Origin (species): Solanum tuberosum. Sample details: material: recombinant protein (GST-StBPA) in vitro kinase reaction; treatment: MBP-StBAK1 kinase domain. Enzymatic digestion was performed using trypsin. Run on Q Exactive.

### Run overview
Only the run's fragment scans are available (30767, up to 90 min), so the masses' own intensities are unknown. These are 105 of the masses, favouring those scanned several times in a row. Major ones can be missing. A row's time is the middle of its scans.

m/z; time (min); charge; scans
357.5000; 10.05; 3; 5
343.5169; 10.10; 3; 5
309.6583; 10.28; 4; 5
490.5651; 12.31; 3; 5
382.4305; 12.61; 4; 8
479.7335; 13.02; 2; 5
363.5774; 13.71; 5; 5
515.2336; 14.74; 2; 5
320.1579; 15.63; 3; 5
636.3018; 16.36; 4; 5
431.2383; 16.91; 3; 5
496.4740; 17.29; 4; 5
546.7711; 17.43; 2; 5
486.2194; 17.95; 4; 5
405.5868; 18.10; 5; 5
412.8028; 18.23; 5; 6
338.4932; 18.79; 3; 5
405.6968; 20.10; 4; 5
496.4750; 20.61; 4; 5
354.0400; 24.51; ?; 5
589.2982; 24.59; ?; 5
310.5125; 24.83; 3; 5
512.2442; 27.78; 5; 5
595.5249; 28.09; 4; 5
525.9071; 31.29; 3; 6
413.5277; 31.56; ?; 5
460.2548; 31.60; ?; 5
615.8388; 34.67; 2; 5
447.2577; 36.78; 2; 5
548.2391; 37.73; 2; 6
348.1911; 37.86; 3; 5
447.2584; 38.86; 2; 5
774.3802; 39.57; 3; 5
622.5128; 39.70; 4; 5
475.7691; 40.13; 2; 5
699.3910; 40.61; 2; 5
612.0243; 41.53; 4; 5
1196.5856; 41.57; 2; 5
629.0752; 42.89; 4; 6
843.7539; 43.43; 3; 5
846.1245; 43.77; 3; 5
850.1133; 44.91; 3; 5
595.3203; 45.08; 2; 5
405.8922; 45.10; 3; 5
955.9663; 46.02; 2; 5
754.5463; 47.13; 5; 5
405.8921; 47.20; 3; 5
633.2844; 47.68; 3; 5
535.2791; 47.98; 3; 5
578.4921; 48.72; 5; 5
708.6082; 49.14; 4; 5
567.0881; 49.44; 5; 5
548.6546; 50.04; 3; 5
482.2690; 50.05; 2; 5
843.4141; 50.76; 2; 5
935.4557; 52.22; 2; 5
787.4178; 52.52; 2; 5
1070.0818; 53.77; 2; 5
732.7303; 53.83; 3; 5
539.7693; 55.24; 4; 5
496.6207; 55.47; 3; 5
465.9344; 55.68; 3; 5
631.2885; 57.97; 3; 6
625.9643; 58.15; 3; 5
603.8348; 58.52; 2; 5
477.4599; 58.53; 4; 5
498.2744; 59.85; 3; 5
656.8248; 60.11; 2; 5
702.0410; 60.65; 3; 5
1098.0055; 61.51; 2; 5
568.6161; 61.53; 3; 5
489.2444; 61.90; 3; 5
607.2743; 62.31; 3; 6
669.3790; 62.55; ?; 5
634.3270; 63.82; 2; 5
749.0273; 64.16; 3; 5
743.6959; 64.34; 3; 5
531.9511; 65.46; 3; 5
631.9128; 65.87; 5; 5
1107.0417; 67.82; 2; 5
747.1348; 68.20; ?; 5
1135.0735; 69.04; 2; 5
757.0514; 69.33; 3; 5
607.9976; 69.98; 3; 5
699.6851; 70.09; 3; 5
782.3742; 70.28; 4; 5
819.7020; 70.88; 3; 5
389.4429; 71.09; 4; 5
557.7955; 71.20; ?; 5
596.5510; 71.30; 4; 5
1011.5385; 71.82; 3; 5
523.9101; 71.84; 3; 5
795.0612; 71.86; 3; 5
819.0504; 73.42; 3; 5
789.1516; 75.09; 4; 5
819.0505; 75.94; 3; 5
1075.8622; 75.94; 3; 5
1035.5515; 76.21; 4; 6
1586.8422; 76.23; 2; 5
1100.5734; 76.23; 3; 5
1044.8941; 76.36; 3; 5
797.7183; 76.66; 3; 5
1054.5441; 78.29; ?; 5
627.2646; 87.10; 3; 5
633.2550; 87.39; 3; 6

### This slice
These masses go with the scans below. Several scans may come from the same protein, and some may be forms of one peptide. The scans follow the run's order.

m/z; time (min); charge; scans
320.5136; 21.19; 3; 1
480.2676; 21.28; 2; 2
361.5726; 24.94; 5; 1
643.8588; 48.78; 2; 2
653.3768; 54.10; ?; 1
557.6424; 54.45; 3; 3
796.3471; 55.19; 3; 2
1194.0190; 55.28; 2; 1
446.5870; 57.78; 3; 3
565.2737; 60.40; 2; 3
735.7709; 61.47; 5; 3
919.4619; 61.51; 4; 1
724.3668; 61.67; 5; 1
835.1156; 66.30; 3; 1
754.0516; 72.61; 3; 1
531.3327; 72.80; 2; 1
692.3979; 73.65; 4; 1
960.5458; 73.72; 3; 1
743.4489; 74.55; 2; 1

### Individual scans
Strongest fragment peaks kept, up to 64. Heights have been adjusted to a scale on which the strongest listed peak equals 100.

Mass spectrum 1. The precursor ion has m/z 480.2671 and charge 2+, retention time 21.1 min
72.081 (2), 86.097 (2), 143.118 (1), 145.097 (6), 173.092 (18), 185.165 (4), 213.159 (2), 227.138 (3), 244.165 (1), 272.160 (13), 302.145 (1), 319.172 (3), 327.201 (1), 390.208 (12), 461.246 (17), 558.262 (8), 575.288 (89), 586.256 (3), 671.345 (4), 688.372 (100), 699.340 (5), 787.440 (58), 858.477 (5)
Call: TAVINAASGR
Confidence in the match: near certain, 99%
Close rivals: none in contention
Interpreted peaks: 72.081 [Imm-V], 86.097 [Imm-L/I], 145.097 [a2], 173.092 [b2], 185.165 [internal-VI-CO], 213.159 [internal-VI], 244.165 [a3], 272.160 [b3], 302.145 [y3-NH3], 319.172 [y3], 327.201 [internal-VIN], 390.208 [y4], 461.246 [y5], 558.262 [y6-NH3], 575.288 [y6], 671.345 [y7-NH3], 688.372 [y7], 787.440 [y8], 858.477 [y9]

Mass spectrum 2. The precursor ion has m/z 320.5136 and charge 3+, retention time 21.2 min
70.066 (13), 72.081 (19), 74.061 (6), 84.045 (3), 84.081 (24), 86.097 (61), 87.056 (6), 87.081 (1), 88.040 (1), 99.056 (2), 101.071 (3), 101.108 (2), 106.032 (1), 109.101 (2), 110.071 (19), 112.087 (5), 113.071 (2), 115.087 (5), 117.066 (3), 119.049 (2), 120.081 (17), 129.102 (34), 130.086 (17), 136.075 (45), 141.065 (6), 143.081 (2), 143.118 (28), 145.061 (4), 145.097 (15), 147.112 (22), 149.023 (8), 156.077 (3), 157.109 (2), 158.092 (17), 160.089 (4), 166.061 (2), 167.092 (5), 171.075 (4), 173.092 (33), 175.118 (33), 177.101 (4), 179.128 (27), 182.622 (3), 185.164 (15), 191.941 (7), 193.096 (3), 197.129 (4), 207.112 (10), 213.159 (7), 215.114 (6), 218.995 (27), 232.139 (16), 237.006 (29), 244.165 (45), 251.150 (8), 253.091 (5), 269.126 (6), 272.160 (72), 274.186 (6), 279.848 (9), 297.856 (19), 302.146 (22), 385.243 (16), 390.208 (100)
The same neutral mass as scan 1, in a different charge state and at about the same time. Recurring here: that scan's b2, b3 and y4.
Call: TAVINAASGR
Confidence in the match: near certain, 99%
Close rivals: none in contention
Interpreted peaks: 72.081 [Imm-V], 74.061 [a1], 86.097 [Imm-L/I], 87.056 [Imm-N], 112.087 [Imm-R-NH3], 115.087 [internal-AA-CO], 117.066 [internal-SG-CO], 143.081 [internal-AA], 145.061 [internal-SG], 145.097 [a2], 157.109 [y1-H2O], 158.092 [y1-NH3], 160.089 [y3^2], 173.092 [b2], 175.118 [y1], 185.164 [internal-VI-CO], 213.159 [internal-VI], 215.114 [y2-NH3], 232.139 [y2], 244.165 [a3], 272.160 [b3], 302.146 [y3-NH3], 385.243 [b4], 390.208 [y4]

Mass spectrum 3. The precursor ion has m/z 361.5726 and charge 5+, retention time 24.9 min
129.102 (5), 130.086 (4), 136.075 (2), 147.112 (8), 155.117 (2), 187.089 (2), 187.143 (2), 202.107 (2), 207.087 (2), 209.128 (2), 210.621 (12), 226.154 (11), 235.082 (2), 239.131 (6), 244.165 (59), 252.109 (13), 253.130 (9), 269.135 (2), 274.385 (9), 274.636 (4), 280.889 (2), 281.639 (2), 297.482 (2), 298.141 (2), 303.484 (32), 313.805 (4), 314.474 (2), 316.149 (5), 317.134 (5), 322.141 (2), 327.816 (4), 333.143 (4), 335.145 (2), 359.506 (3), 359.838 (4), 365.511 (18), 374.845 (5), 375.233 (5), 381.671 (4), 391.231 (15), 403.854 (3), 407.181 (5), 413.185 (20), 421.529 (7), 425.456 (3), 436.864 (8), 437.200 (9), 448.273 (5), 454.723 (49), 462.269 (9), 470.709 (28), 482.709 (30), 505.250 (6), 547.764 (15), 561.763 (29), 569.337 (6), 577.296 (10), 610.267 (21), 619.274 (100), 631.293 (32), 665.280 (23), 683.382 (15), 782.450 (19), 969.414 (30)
Call: unassigned

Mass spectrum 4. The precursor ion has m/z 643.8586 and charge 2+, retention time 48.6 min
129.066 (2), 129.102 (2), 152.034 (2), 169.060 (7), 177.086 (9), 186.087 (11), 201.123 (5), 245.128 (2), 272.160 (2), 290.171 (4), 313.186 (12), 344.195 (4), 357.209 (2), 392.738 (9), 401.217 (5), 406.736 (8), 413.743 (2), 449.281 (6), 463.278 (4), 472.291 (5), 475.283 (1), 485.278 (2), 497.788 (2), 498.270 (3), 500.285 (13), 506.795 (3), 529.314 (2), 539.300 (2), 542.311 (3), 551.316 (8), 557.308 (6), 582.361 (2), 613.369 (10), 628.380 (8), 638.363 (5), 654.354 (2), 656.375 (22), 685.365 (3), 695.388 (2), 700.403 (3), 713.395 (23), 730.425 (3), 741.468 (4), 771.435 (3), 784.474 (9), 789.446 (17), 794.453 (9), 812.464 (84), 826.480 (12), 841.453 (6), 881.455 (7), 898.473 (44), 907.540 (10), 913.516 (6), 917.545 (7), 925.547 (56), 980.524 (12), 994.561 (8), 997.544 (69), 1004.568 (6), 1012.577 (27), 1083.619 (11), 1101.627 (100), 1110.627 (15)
Call: GQPSKPFVGVLSA
Confidence in the match: near certain, 99%
Close rivals: none in contention
Interpreted peaks: 169.060 [b2-NH3], 177.086 [y2], 186.087 [b2], 201.123 [internal-LS], 245.128 [internal-PF], 272.160 [y3-H2O], 290.171 [y3], 313.186 [internal-PSK], 344.195 [internal-PFV], 401.217 [internal-PFVG], 472.291 [internal-KPFV], 498.270 [b5], 500.285 [internal-PFVGV], 542.311 [y11-H2O^2], 551.316 [y11^2], 557.308 [internal-PSKPF], 613.369 [internal-PFVGVL], 656.375 [internal-PSKPFV], 771.435 [y8-H2O], 789.446 [y8], 841.453 [b8], 881.455 [b9-NH3], 898.473 [b9], 917.545 [y9], 980.524 [b10-NH3], 997.544 [b10], 1004.568 [y10], 1083.619 [y11-H2O], 1101.627 [y11], 1110.627 [b11]

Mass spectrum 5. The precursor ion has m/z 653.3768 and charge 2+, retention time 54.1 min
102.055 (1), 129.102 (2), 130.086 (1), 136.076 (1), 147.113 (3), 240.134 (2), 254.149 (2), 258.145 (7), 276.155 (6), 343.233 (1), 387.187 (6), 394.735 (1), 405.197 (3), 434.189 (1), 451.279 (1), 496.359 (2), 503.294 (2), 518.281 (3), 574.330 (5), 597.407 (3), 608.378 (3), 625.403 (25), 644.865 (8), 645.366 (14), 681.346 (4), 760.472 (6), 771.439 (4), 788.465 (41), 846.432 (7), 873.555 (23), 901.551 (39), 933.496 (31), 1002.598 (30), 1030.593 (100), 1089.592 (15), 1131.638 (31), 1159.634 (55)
Call: TKGLM[Oxidation]KIIEEK
Confidence in the match: likely, 65%
Close rivals: none in contention
From: Integrase core domain containing protein (M1DUN6), if the peptide is right
Interpreted peaks: 102.055 [Imm-E], 129.102 [y1-H2O], 130.086 [y1-NH3], 147.113 [y1], 258.145 [y2-H2O], 276.155 [y2], 387.187 [y3-H2O], 394.735 [b7^2], 405.197 [y3], 451.279 [b8^2], 518.281 [y4], 644.865 [parent-NH3^2], 760.472 [a7], 771.439 [b7-NH3], 788.465 [b7], 873.555 [a8], 901.551 [b8], 1002.598 [a9], 1030.593 [b9], 1131.638 [a10], 1159.634 [b10]

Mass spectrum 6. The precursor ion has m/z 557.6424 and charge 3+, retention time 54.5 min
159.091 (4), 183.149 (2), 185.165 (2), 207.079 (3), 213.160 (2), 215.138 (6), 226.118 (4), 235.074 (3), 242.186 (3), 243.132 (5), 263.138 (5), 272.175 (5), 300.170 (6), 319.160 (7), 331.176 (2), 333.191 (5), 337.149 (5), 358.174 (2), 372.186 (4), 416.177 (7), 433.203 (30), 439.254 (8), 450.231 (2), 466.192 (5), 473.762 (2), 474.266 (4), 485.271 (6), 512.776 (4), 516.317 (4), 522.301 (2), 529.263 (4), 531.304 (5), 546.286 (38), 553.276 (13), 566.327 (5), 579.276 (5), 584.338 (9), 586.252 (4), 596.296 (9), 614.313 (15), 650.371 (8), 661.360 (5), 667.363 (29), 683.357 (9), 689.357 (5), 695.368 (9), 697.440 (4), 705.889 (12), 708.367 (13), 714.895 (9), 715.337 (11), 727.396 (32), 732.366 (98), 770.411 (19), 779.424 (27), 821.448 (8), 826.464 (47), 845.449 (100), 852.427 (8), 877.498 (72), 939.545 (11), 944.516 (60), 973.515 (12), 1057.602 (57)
Call: IEEGK[Carbamidomethyl]LVIWINGDK
Confidence in the match: likely, 70%
Close rivals: none in contention
Interpreted peaks: 159.091 [Imm-W], 185.165 [internal-LV-CO], 213.160 [internal-LV], 215.138 [a2], 243.132 [b2], 272.175 [internal-IW-CO], 300.170 [internal-IW], 319.160 [y3], 358.174 [y6-NH3^2], 372.186 [internal-EGK[Carbamidomethyl]], 416.177 [y4-NH3], 433.203 [y4], 485.271 [internal-EGK[Carbamidomethyl]L], 529.263 [y5-NH3], 546.286 [y5], 596.296 [b5-H2O], 614.313 [b5], 650.371 [y11^2], 705.889 [y12-H2O^2], 714.895 [y12^2], 715.337 [y6-NH3], 727.396 [b6], 732.366 [y6], 770.411 [y13-H2O^2], 826.464 [b7], 845.449 [y7], 939.545 [b8], 944.516 [y8], 1057.602 [y9]

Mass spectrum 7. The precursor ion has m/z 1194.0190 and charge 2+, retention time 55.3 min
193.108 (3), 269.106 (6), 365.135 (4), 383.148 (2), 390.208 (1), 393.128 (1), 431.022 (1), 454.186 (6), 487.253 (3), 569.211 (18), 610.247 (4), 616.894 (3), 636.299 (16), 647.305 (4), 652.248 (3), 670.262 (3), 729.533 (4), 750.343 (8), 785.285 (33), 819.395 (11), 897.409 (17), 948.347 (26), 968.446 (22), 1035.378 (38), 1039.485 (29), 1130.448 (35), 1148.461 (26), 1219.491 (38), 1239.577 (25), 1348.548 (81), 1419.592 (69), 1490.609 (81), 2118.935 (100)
Call: HMNADTDYSIAEAAFNKGETAM
Confidence in the match: near certain, 99%
Close rivals: none in contention
Interpreted peaks: 269.106 [b2], 365.135 [b3-H2O], 383.148 [b3], 454.186 [b4], 569.211 [b5], 636.299 [y6], 652.248 [b6-H2O], 670.262 [b6], 750.343 [y7], 785.285 [b7], 897.409 [y8], 948.347 [b8], 968.446 [y9], 1035.378 [b9], 1039.485 [y10], 1130.448 [b10-H2O], 1148.461 [b10], 1219.491 [b11], 1348.548 [b12], 1419.592 [b13], 1490.609 [b14], 2118.935 [y20]

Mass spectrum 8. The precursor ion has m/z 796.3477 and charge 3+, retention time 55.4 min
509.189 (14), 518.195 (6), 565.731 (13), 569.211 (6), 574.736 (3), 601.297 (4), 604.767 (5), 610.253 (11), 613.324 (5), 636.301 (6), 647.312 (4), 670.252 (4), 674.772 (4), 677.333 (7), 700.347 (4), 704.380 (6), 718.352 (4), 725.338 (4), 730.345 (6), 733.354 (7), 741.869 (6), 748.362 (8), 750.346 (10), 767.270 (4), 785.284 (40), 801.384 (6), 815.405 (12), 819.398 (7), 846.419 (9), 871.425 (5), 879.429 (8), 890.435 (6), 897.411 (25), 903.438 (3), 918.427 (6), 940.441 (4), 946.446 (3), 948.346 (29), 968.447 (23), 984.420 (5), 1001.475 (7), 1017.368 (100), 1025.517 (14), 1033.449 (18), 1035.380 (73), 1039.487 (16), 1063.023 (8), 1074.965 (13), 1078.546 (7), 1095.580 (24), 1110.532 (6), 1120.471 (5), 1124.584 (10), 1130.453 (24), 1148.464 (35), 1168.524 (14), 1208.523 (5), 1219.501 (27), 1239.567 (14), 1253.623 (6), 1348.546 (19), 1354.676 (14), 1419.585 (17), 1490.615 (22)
The same neutral mass as scan 7, at another charge and at about the same time. The peaks in common include scan 7's b12, b13, b14, y6, y7, y8, y9 and y10.
Call: HMNADTDYSIAEAAFNKGETAM
Confidence in the match: near certain, 99%
Close rivals: none in contention
Interpreted peaks: 509.189 [b9-H2O^2], 518.195 [b9^2], 565.731 [b10-H2O^2], 569.211 [b5], 574.736 [b10^2], 610.253 [b11^2], 636.301 [y6], 670.252 [b6], 674.772 [b12^2], 750.346 [y7], 767.270 [b7-H2O], 785.284 [b7], 897.411 [y8], 948.346 [b8], 968.447 [y9], 1017.368 [b9-H2O], 1033.449 [b19^2], 1035.380 [b9], 1039.487 [y10], 1074.965 [b20-H2O^2], 1120.471 [a10], 1130.453 [b10-H2O], 1148.464 [b10], 1168.524 [y11], 1219.501 [b11], 1239.567 [y12], 1348.546 [b12], 1419.585 [b13], 1490.615 [b14]

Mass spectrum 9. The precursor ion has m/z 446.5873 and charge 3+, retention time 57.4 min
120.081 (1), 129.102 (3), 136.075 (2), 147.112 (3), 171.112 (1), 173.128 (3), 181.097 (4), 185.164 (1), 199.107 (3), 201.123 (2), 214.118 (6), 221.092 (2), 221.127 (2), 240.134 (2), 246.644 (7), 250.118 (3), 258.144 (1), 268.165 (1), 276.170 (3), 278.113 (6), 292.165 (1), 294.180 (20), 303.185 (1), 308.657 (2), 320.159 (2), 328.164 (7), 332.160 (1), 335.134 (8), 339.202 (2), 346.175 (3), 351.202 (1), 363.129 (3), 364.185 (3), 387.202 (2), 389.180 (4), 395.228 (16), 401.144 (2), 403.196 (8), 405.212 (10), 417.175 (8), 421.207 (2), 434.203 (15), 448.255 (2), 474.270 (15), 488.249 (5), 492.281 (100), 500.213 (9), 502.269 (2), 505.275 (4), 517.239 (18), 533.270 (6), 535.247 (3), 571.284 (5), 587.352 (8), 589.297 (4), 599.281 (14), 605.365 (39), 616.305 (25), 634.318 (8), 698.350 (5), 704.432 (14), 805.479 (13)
Call: VNYGVTVLPTFK
Confidence in the match: near certain, 99%
Close rivals: none in contention
Interpreted peaks: 120.081 [Imm-F], 129.102 [y1-H2O], 136.075 [Imm-Y], 147.112 [y1], 171.112 [internal-PT-CO], 173.128 [internal-VT-CO], 181.097 [internal-PT-H2O], 199.107 [internal-PT], 201.123 [internal-VT], 214.118 [b2], 221.092 [internal-YG], 240.134 [internal-GVT-H2O], 246.644 [y4^2], 250.118 [internal-NY-CO], 258.144 [internal-GVT], 276.170 [y2-H2O], 278.113 [internal-NY], 294.180 [y2], 303.185 [y5^2], 320.159 [internal-YGV], 328.164 [internal-PTF-H2O], 335.134 [internal-NYG], 346.175 [internal-PTF], 395.228 [y3], 417.175 [b4-NH3], 421.207 [internal-YGVT], 434.203 [b4], 474.270 [y4-H2O], 492.281 [y4], 505.275 [a5], 533.270 [b5], 587.352 [y5-H2O], 605.365 [y5], 616.305 [b6-H2O], 634.318 [b6], 704.432 [y6], 805.479 [y7]

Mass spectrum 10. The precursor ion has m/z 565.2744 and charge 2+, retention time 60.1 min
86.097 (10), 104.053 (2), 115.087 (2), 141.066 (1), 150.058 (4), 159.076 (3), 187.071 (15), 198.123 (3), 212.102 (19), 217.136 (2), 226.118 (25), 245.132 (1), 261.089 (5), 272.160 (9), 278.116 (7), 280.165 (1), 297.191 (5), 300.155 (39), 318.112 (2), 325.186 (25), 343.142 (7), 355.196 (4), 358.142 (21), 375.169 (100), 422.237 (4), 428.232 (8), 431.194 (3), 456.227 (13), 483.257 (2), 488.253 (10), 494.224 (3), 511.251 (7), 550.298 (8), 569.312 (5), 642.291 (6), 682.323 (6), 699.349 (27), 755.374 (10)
Call: none found

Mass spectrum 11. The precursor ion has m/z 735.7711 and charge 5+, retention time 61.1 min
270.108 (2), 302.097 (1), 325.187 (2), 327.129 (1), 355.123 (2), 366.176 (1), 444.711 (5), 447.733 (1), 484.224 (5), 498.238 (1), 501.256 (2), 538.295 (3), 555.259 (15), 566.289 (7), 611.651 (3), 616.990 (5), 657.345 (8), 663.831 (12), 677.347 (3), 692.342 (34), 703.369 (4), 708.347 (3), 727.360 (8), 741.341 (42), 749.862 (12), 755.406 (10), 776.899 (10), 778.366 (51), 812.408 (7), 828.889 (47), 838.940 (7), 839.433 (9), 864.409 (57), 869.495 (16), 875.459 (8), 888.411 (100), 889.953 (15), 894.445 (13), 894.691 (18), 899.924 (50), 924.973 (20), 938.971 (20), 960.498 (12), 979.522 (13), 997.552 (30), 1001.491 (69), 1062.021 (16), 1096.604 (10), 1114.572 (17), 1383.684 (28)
Call: VTVEHPDKLEEKFPQVAATGDGPDIIFWAH[Carbamidomethyl]DR
Confidence in the match: toss-up, 55%
Close rivals: VTVEHPDKLEEKFPQVAATGDGPDIIFWAHD[Carbamidomethyl]R [long shot, 20%]
Interpreted peaks (first sequence): 270.108 [internal-DGP], 325.187 [internal-PQV], 327.129 [internal-GDGP], 366.176 [internal-VEH], 444.711 [y6^2], 484.224 [y3], 501.256 [y7^2], 538.295 [a5], 555.259 [y4], 566.289 [b5], 663.831 [y10^2], 692.342 [y11^2], 703.369 [b12^2], 708.347 [y19^3], 741.341 [y5], 749.862 [y12^2], 776.899 [b13^2], 778.366 [b7], 828.889 [y14^2], 864.409 [y15^2], 888.411 [y6], 899.924 [y16^2], 1001.491 [y7], 1062.021 [y19^2], 1114.572 [y8], 1383.684 [y11]

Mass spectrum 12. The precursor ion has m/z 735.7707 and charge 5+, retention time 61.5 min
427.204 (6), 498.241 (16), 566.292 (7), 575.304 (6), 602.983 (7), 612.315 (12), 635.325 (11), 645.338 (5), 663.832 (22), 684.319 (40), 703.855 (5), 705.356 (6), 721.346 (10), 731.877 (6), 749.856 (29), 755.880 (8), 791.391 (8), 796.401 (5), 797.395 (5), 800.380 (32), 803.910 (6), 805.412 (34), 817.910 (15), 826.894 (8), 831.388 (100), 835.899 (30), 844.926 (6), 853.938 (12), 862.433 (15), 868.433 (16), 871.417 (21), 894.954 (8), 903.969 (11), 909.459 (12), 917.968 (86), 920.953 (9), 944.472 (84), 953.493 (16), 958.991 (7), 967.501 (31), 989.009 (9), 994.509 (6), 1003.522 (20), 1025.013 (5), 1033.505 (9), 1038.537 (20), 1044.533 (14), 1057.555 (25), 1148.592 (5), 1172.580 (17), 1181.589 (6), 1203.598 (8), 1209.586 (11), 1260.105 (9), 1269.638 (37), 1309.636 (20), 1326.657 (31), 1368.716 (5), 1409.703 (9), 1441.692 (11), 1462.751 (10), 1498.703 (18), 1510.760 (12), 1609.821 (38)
Call: VTVEHPDKLEEK[Carbamidomethyl]FPQVAATGDGPDIIFWAHDR
Confidence in the match: toss-up, 60%
Close rivals: VTVEHPDKLEE[Carbamidomethyl]KFPQVAATGDGPDIIFWAHDR [long shot, 10%]; VTVEHPDK[Carbamidomethyl]LEEKFPQVAATGDGPDIIFWAHDR [long shot, 5%]
Interpreted peaks (first sequence): 427.204 [y3], 498.241 [y4], 566.292 [b5], 612.315 [b15^3], 635.325 [y10^2], 645.338 [b16^3], 663.832 [y11^2], 684.319 [y5], 721.346 [y12^2], 731.877 [b12^2], 749.856 [y13^2], 796.401 [b13-H2O^2], 800.380 [y14^2], 805.412 [b13^2], 826.894 [y15-H2O^2], 831.388 [y6], 835.899 [y15^2], 844.926 [b14-H2O^2], 853.938 [b14^2], 871.417 [y16^2], 909.459 [b15-NH3^2], 917.968 [b15^2], 920.953 [y17^2], 944.472 [y7], 958.991 [b16-NH3^2], 967.501 [b16^2], 994.509 [b17-NH3^2], 1033.505 [y19^2], 1038.537 [b18^2], 1057.555 [y8], 1148.592 [b10], 1172.580 [y9], 1203.598 [b22^2], 1269.638 [y10], 1309.636 [b24^2], 1326.657 [y11], 1441.692 [y12], 1462.751 [b12], 1498.703 [y13], 1609.821 [b13]

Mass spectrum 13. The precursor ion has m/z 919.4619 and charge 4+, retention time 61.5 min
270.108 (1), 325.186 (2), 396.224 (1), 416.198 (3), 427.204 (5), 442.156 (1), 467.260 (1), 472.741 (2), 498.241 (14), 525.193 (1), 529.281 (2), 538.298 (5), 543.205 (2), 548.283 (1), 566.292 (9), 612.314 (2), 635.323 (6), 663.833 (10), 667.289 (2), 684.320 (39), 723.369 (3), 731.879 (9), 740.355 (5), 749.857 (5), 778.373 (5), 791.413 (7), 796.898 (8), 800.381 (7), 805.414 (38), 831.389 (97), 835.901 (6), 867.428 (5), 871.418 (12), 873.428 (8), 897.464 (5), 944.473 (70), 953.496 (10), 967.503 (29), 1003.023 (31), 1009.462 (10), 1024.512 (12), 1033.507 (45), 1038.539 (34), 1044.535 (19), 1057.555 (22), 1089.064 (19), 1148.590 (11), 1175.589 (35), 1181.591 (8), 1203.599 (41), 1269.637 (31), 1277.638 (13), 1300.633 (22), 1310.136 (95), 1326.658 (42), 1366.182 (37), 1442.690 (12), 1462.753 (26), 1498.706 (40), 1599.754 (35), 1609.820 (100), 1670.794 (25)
Call: VTVEHPDKLEEK[Carbamidomethyl]FPQVAATGDGPDIIFWAHDR
Confidence in the match: very likely, 85%
Close rivals: none in contention
Interpreted peaks: 270.108 [internal-DGP], 325.186 [internal-PQV], 396.224 [internal-PQVA], 416.198 [y6^2], 427.204 [y3], 467.260 [internal-PQVAA], 472.741 [y7^2], 498.241 [y4], 529.281 [y8^2], 538.298 [a5], 548.283 [b5-H2O], 566.292 [b5], 612.314 [b15^3], 635.323 [y10^2], 663.833 [y11^2], 667.289 [y5-NH3], 684.320 [y5], 723.369 [b12-NH3^2], 731.879 [b12^2], 749.857 [y13^2], 778.373 [b7], 796.898 [b13-NH3^2], 800.381 [y14^2], 805.414 [b13^2], 831.389 [y6], 835.901 [y15^2], 871.418 [y16^2], 873.428 [b24^3], 944.473 [y7], 967.503 [b16^2], 1003.023 [b17^2], 1033.507 [y19^2], 1038.539 [b18^2], 1057.555 [y8], 1089.064 [b19^2], 1148.590 [b10], 1203.599 [b22^2], 1269.637 [y10], 1277.638 [b11], 1300.633 [b24-H2O^2], 1326.658 [y11], 1366.182 [b25^2], 1462.753 [b12], 1498.706 [y13], 1599.754 [y14], 1609.820 [b13], 1670.794 [y15]

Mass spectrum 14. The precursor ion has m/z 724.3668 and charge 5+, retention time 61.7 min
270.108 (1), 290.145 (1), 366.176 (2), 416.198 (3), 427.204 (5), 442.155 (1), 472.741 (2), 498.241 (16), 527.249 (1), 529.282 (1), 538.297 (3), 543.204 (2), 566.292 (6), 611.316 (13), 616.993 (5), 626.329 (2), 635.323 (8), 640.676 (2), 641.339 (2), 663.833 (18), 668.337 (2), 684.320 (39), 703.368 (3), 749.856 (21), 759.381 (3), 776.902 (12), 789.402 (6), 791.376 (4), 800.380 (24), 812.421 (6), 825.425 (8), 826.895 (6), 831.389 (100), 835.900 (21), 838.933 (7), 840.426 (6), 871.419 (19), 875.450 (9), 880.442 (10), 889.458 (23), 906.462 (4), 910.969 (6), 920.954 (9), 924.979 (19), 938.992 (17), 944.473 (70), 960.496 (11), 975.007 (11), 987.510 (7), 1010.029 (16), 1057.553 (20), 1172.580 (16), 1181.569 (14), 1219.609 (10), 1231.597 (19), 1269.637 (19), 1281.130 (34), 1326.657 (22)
Against scan 13, this peptide measures about 57.02 Da lighter. The peaks in common include scan 13's y10, y10^2, y11, y11^2, y13^2, y14^2, y15^2 and y16^2. Shifted by that mass, divided by the ion's charge: that scan's b12^2 to 703.368, b13^2 to 776.902, b16^2 to 938.992, b18^2 to 1010.029.
Call: VTVEHPDKLEEKFPQVAATGDGPDIIFWAHDR
Confidence in the match: near certain, 99%
Close rivals: none in contention
Interpreted peaks: 270.108 [internal-DGP], 290.145 [y2], 366.176 [internal-VEH], 416.198 [y6^2], 427.204 [y3], 472.741 [y7^2], 498.241 [y4], 529.282 [y8^2], 538.297 [a5], 566.292 [b5], 626.329 [b16^3], 635.323 [y10^2], 663.833 [y11^2], 684.320 [y5], 703.368 [b12^2], 749.856 [y13^2], 776.902 [b13^2], 791.376 [y14-H2O^2], 800.380 [y14^2], 825.425 [b14^2], 826.895 [y15-H2O^2], 831.389 [y6], 835.900 [y15^2], 871.419 [y16^2], 889.458 [b15^2], 906.462 [b8], 920.954 [y17^2], 938.992 [b16^2], 944.473 [y7], 1010.029 [b18^2], 1057.553 [y8], 1172.580 [y9], 1269.637 [y10], 1281.130 [b24^2], 1326.657 [y11]

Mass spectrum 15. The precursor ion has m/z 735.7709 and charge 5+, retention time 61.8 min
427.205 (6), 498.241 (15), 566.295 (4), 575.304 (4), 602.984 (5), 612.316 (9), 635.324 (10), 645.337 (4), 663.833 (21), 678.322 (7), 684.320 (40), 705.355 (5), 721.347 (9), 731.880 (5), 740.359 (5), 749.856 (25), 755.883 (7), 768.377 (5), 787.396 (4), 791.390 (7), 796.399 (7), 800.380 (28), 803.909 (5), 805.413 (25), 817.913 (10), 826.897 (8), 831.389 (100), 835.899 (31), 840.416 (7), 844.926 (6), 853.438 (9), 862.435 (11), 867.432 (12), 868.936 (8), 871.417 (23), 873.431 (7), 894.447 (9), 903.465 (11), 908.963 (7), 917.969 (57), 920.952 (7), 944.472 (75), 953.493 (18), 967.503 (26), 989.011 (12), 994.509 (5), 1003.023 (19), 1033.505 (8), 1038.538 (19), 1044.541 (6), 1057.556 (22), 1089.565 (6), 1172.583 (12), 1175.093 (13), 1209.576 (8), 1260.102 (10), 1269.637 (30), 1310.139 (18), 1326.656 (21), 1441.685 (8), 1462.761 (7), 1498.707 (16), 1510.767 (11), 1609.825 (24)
Call: VTVEHPDKLEEK[Carbamidomethyl]FPQVAATGDGPDIIFWAHDR
Confidence in the match: long shot, 25%
Close rivals: VTVEHPDK[Carbamidomethyl]LEEKFPQVAATGDGPDIIFWAHDR [long shot, 25%]; VTVEHPD[Carbamidomethyl]KLEEKFPQVAATGDGPDIIFWAHDR [long shot, 5%]; VTVEH[Carbamidomethyl]PDKLEEKFPQVAATGDGPDIIFWAHDR [long shot, 5%]
Interpreted peaks (first sequence): 427.205 [y3], 498.241 [y4], 566.295 [b5], 612.316 [b15^3], 635.324 [y10^2], 645.337 [b16^3], 663.833 [y11^2], 684.320 [y5], 721.347 [y12^2], 731.880 [b12^2], 749.856 [y13^2], 800.380 [y14^2], 805.413 [b13^2], 826.897 [y15-H2O^2], 831.389 [y6], 835.899 [y15^2], 871.417 [y16^2], 873.431 [b24^3], 908.963 [b15-H2O^2], 917.969 [b15^2], 920.952 [y17^2], 944.472 [y7], 967.503 [b16^2], 994.509 [b17-NH3^2], 1003.023 [b17^2], 1033.505 [y19^2], 1038.538 [b18^2], 1057.556 [y8], 1172.583 [y9], 1175.093 [b21^2], 1269.637 [y10], 1326.656 [y11], 1441.685 [y12], 1462.761 [b12], 1498.707 [y13], 1609.825 [b13]

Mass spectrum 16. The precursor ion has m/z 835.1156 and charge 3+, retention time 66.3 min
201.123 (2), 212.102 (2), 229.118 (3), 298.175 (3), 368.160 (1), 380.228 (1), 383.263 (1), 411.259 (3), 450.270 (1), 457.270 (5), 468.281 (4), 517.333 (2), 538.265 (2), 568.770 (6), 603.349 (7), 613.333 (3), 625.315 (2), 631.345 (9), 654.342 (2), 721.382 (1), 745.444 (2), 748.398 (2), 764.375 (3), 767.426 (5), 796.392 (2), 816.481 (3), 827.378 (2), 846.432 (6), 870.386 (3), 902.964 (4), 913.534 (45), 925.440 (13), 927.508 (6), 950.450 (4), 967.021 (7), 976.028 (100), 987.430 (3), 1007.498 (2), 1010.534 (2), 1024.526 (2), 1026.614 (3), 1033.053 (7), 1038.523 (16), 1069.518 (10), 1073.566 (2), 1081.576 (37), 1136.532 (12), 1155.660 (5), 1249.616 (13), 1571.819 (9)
Call: DLLPNPPK[Carbamidomethyl]TWEEIPALDKELK
Confidence in the match: likely, 70%
Close rivals: none in contention
Interpreted peaks: 201.123 [a2], 212.102 [internal-PN], 229.118 [b2], 380.228 [internal-PPK[Carbamidomethyl]], 457.270 [y8^2], 517.333 [y4], 654.342 [internal-PALDKE], 721.382 [y18^3], 745.444 [y6], 796.392 [internal-PPK[Carbamidomethyl]TWE], 816.481 [y7], 913.534 [y8], 927.508 [y15^2], 967.021 [y16-H2O^2], 976.028 [y16^2], 1026.614 [y9], 1033.053 [y17^2], 1081.576 [y18^2], 1155.660 [y10], 1571.819 [y13]

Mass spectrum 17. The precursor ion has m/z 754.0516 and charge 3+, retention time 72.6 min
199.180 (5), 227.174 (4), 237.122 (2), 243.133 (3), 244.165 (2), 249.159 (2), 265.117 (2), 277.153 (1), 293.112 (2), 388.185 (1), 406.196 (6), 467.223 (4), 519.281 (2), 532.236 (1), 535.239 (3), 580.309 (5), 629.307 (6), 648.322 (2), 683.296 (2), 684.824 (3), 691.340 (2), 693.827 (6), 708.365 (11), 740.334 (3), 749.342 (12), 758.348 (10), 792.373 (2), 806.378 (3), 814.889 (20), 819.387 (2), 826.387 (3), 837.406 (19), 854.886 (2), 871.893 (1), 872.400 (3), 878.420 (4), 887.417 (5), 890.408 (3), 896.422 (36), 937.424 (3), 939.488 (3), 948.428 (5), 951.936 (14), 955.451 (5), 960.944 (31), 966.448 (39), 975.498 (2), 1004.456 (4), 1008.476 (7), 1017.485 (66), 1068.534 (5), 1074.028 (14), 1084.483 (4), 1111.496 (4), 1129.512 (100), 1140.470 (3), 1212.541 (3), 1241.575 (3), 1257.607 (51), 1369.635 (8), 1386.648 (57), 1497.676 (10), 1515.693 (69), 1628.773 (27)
Call: LLLEYLEEKYEEQLYER
Confidence in the match: likely, 75%
Close rivals: none in contention
Interpreted peaks: 199.180 [a2], 227.174 [b2], 243.133 [internal-LE], 249.159 [internal-YL-CO], 265.117 [internal-EY-CO], 277.153 [internal-YL], 293.112 [internal-EY], 388.185 [internal-LEY-H2O], 406.196 [internal-LEY], 467.223 [y3], 519.281 [internal-LLEY], 535.239 [internal-EYLE], 580.309 [y4], 629.307 [y9^2], 684.824 [y10-H2O^2], 691.340 [y5-NH3], 693.827 [y10^2], 708.365 [y5], 749.342 [y11-H2O^2], 758.348 [y11^2], 806.378 [y12-NH3^2], 814.889 [y12^2], 837.406 [y6], 887.417 [y13-H2O^2], 896.422 [y13^2], 951.936 [y14-H2O^2], 960.944 [y14^2], 966.448 [y7], 1008.476 [y15-H2O^2], 1017.485 [y15^2], 1074.028 [y16^2], 1111.496 [y8-H2O], 1129.512 [y8], 1257.607 [y9], 1386.648 [y10], 1497.676 [y11-H2O], 1515.693 [y11], 1628.773 [y12]

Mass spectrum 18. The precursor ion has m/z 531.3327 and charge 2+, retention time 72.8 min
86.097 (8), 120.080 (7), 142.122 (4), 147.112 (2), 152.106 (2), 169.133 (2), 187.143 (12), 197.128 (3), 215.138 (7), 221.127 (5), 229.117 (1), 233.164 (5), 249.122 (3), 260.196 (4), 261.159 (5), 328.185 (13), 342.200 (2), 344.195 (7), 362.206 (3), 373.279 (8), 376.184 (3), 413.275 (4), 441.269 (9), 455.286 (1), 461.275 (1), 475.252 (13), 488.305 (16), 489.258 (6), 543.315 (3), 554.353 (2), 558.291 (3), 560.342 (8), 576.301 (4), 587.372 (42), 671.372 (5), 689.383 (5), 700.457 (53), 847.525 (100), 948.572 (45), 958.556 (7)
Call: LTFLVDLIK
Confidence in the match: near certain, 99%
Close rivals: none in contention
Interpreted peaks: 86.097 [Imm-L/I], 120.080 [Imm-F], 147.112 [y1], 187.143 [a2], 197.128 [b2-H2O], 215.138 [b2], 221.127 [internal-TF-CO], 229.117 [internal-DL], 233.164 [internal-FL-CO], 249.122 [internal-TF], 260.196 [y2], 261.159 [internal-FL], 328.185 [internal-LVD], 342.200 [internal-DLI], 344.195 [b3-H2O], 362.206 [b3], 373.279 [y3], 441.269 [internal-LVDL], 461.275 [internal-TFLV], 475.252 [internal-FLVD], 488.305 [y4], 587.372 [y5], 671.372 [b6-H2O], 689.383 [b6], 700.457 [y6], 847.525 [y7], 948.572 [y8]

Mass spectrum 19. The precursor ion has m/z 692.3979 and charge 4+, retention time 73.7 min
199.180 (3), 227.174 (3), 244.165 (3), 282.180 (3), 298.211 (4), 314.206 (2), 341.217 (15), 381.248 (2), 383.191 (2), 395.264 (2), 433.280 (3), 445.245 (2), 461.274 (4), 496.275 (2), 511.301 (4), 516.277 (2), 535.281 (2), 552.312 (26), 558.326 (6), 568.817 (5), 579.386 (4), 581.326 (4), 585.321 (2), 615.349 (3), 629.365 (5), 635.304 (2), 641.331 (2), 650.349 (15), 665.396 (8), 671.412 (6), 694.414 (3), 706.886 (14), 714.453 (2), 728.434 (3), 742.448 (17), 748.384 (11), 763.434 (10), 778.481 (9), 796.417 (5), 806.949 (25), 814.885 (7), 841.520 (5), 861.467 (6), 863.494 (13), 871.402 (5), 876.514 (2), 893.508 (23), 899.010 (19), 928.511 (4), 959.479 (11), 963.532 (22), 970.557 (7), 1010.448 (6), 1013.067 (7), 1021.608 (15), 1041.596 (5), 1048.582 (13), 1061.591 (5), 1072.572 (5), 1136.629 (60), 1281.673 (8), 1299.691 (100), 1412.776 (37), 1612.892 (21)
Call: LIAYPIAVEALSLIYN[Deamidated]KDLLPNPPK
Confidence in the match: near certain, 99%
Close rivals: none in contention
Interpreted peaks: 199.180 [a2], 227.174 [b2], 244.165 [y2], 282.180 [internal-PIA], 298.211 [b3], 314.206 [internal-LSL], 341.217 [y3], 381.248 [internal-PIAV], 433.280 [a4], 445.245 [internal-IAYP], 461.274 [b4], 511.301 [y9^2], 535.281 [y5-NH3], 552.312 [y5], 558.326 [b5], 568.817 [y10^2], 581.326 [internal-PIAVEA], 650.349 [y11^2], 665.396 [y6], 671.412 [b6], 706.886 [y12^2], 714.453 [a7], 742.448 [b7], 763.434 [y13^2], 778.481 [y7], 806.949 [y14^2], 841.520 [b8], 863.494 [y15^2], 893.508 [y8], 899.010 [y16^2], 963.532 [y17^2], 970.557 [b9], 1013.067 [y18^2], 1021.608 [y9], 1041.596 [b10], 1048.582 [y19^2], 1136.629 [y10], 1281.673 [y11-H2O], 1299.691 [y11], 1412.776 [y12], 1612.892 [y14]

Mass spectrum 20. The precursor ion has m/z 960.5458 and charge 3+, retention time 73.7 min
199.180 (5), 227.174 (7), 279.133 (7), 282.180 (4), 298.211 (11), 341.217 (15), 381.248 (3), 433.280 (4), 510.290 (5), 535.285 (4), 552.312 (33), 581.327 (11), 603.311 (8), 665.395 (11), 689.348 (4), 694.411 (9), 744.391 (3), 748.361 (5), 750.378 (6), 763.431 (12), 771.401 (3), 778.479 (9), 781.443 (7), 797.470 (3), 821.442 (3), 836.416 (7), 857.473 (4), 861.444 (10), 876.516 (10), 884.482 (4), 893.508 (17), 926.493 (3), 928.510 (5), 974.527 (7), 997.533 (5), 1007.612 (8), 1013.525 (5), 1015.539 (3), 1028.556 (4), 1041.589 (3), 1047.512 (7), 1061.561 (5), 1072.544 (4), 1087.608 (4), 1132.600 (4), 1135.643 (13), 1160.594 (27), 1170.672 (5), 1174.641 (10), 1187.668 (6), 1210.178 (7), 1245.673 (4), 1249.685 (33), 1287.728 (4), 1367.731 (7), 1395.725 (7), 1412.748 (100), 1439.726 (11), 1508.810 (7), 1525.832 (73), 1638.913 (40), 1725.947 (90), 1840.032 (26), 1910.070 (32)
Relative to scan 19, this peptide measures about 113.05 Da heavier. Recurring here: that scan's b2, b3, b10, y3, y5, y6, y7 and y8. Moved by the same mass: that scan's y10 to 1249.685, y11 to 1412.748, y12 to 1525.832, y14 to 1725.947.
Call: LIAYPIAVEALSLIYNK[Glutaryl]DLLPNPPK
Confidence in the match: very likely, 90%
Close rivals: none in contention
Interpreted peaks: 199.180 [a2], 227.174 [b2], 282.180 [internal-PIA], 298.211 [b3], 341.217 [y3], 381.248 [internal-PIAV], 510.290 [internal-PIAVE], 535.285 [y5-NH3], 552.312 [y5], 581.327 [internal-PIAVEA], 665.395 [y6], 763.431 [y12^2], 778.479 [y7], 893.508 [y8], 1041.589 [b10], 1135.643 [y9], 1210.178 [y21^2], 1249.685 [y10], 1395.725 [y11-NH3], 1412.748 [y11], 1508.810 [y12-NH3], 1525.832 [y12], 1638.913 [y13], 1725.947 [y14], 1910.070 [y16]

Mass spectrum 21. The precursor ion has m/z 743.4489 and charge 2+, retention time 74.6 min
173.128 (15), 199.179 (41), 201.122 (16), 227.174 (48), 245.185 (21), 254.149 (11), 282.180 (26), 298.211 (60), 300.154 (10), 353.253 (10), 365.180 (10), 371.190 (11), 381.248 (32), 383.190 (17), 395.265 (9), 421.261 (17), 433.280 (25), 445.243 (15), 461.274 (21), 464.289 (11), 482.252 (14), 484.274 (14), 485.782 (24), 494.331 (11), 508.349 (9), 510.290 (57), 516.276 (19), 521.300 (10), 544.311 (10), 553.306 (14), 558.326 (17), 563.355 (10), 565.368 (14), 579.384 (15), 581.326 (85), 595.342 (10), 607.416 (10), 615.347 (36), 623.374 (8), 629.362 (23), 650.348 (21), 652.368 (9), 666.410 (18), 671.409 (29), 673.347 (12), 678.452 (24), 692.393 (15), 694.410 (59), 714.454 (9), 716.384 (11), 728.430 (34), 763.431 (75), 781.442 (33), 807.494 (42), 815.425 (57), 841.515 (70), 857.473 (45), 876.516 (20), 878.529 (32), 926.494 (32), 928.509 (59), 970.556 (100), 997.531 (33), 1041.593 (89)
Compared with scan 19, this peptide measures about 1280.68 Da lighter. Shared peaks include that scan's b2, b3, b4, b5, b6, b8, b9 and b10.
Call: LIAYPIAVEALSLI
Confidence in the match: near certain, 99%
Close rivals: none in contention
Interpreted peaks: 199.179 [a2], 227.174 [b2], 245.185 [y2], 282.180 [internal-PIA], 298.211 [b3], 300.154 [internal-AVE], 371.190 [internal-AVEA], 381.248 [internal-PIAV], 433.280 [a4], 445.243 [internal-IAYP], 461.274 [b4], 510.290 [internal-PIAVE], 558.326 [b5], 581.326 [internal-PIAVEA], 671.409 [b6], 841.515 [b8], 970.556 [b9], 1041.593 [b10]

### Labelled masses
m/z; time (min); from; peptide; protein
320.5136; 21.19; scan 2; TAVINAASGR; -
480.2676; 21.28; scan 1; TAVINAASGR; -
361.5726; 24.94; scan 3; unknown; -
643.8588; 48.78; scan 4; GQPSKPFVGVLSA; -
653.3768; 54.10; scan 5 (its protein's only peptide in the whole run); TKGLM[Oxidation]KIIEEK (uncertain); Integrase core domain containing protein (M1DUN6), if the peptide is right (rests on one peptide)
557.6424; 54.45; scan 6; IEEGK[Carbamidomethyl]LVIWINGDK (uncertain); -
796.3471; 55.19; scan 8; HMNADTDYSIAEAAFNKGETAM; -
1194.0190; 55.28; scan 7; HMNADTDYSIAEAAFNKGETAM; -
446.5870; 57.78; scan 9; VNYGVTVLPTFK; -
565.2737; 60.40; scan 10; unknown; -
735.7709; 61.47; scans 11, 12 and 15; VTVEHPDKLEEK[Carbamidomethyl]FPQVAATGDGPDIIFWAHDR (uncertain); -
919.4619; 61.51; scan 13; VTVEHPDKLEEK[Carbamidomethyl]FPQVAATGDGPDIIFWAHDR; -
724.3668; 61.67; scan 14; VTVEHPDKLEEKFPQVAATGDGPDIIFWAHDR; -
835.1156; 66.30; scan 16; DLLPNPPK[Carbamidomethyl]TWEEIPALDKELK (uncertain); -
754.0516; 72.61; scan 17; LLLEYLEEKYEEQLYER (uncertain); -
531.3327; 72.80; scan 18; LTFLVDLIK; -
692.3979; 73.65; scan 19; LIAYPIAVEALSLIYN[Deamidated]KDLLPNPPK; -
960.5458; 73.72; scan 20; LIAYPIAVEALSLIYNK[Glutaryl]DLLPNPPK; -
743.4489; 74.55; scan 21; LIAYPIAVEALSLI; -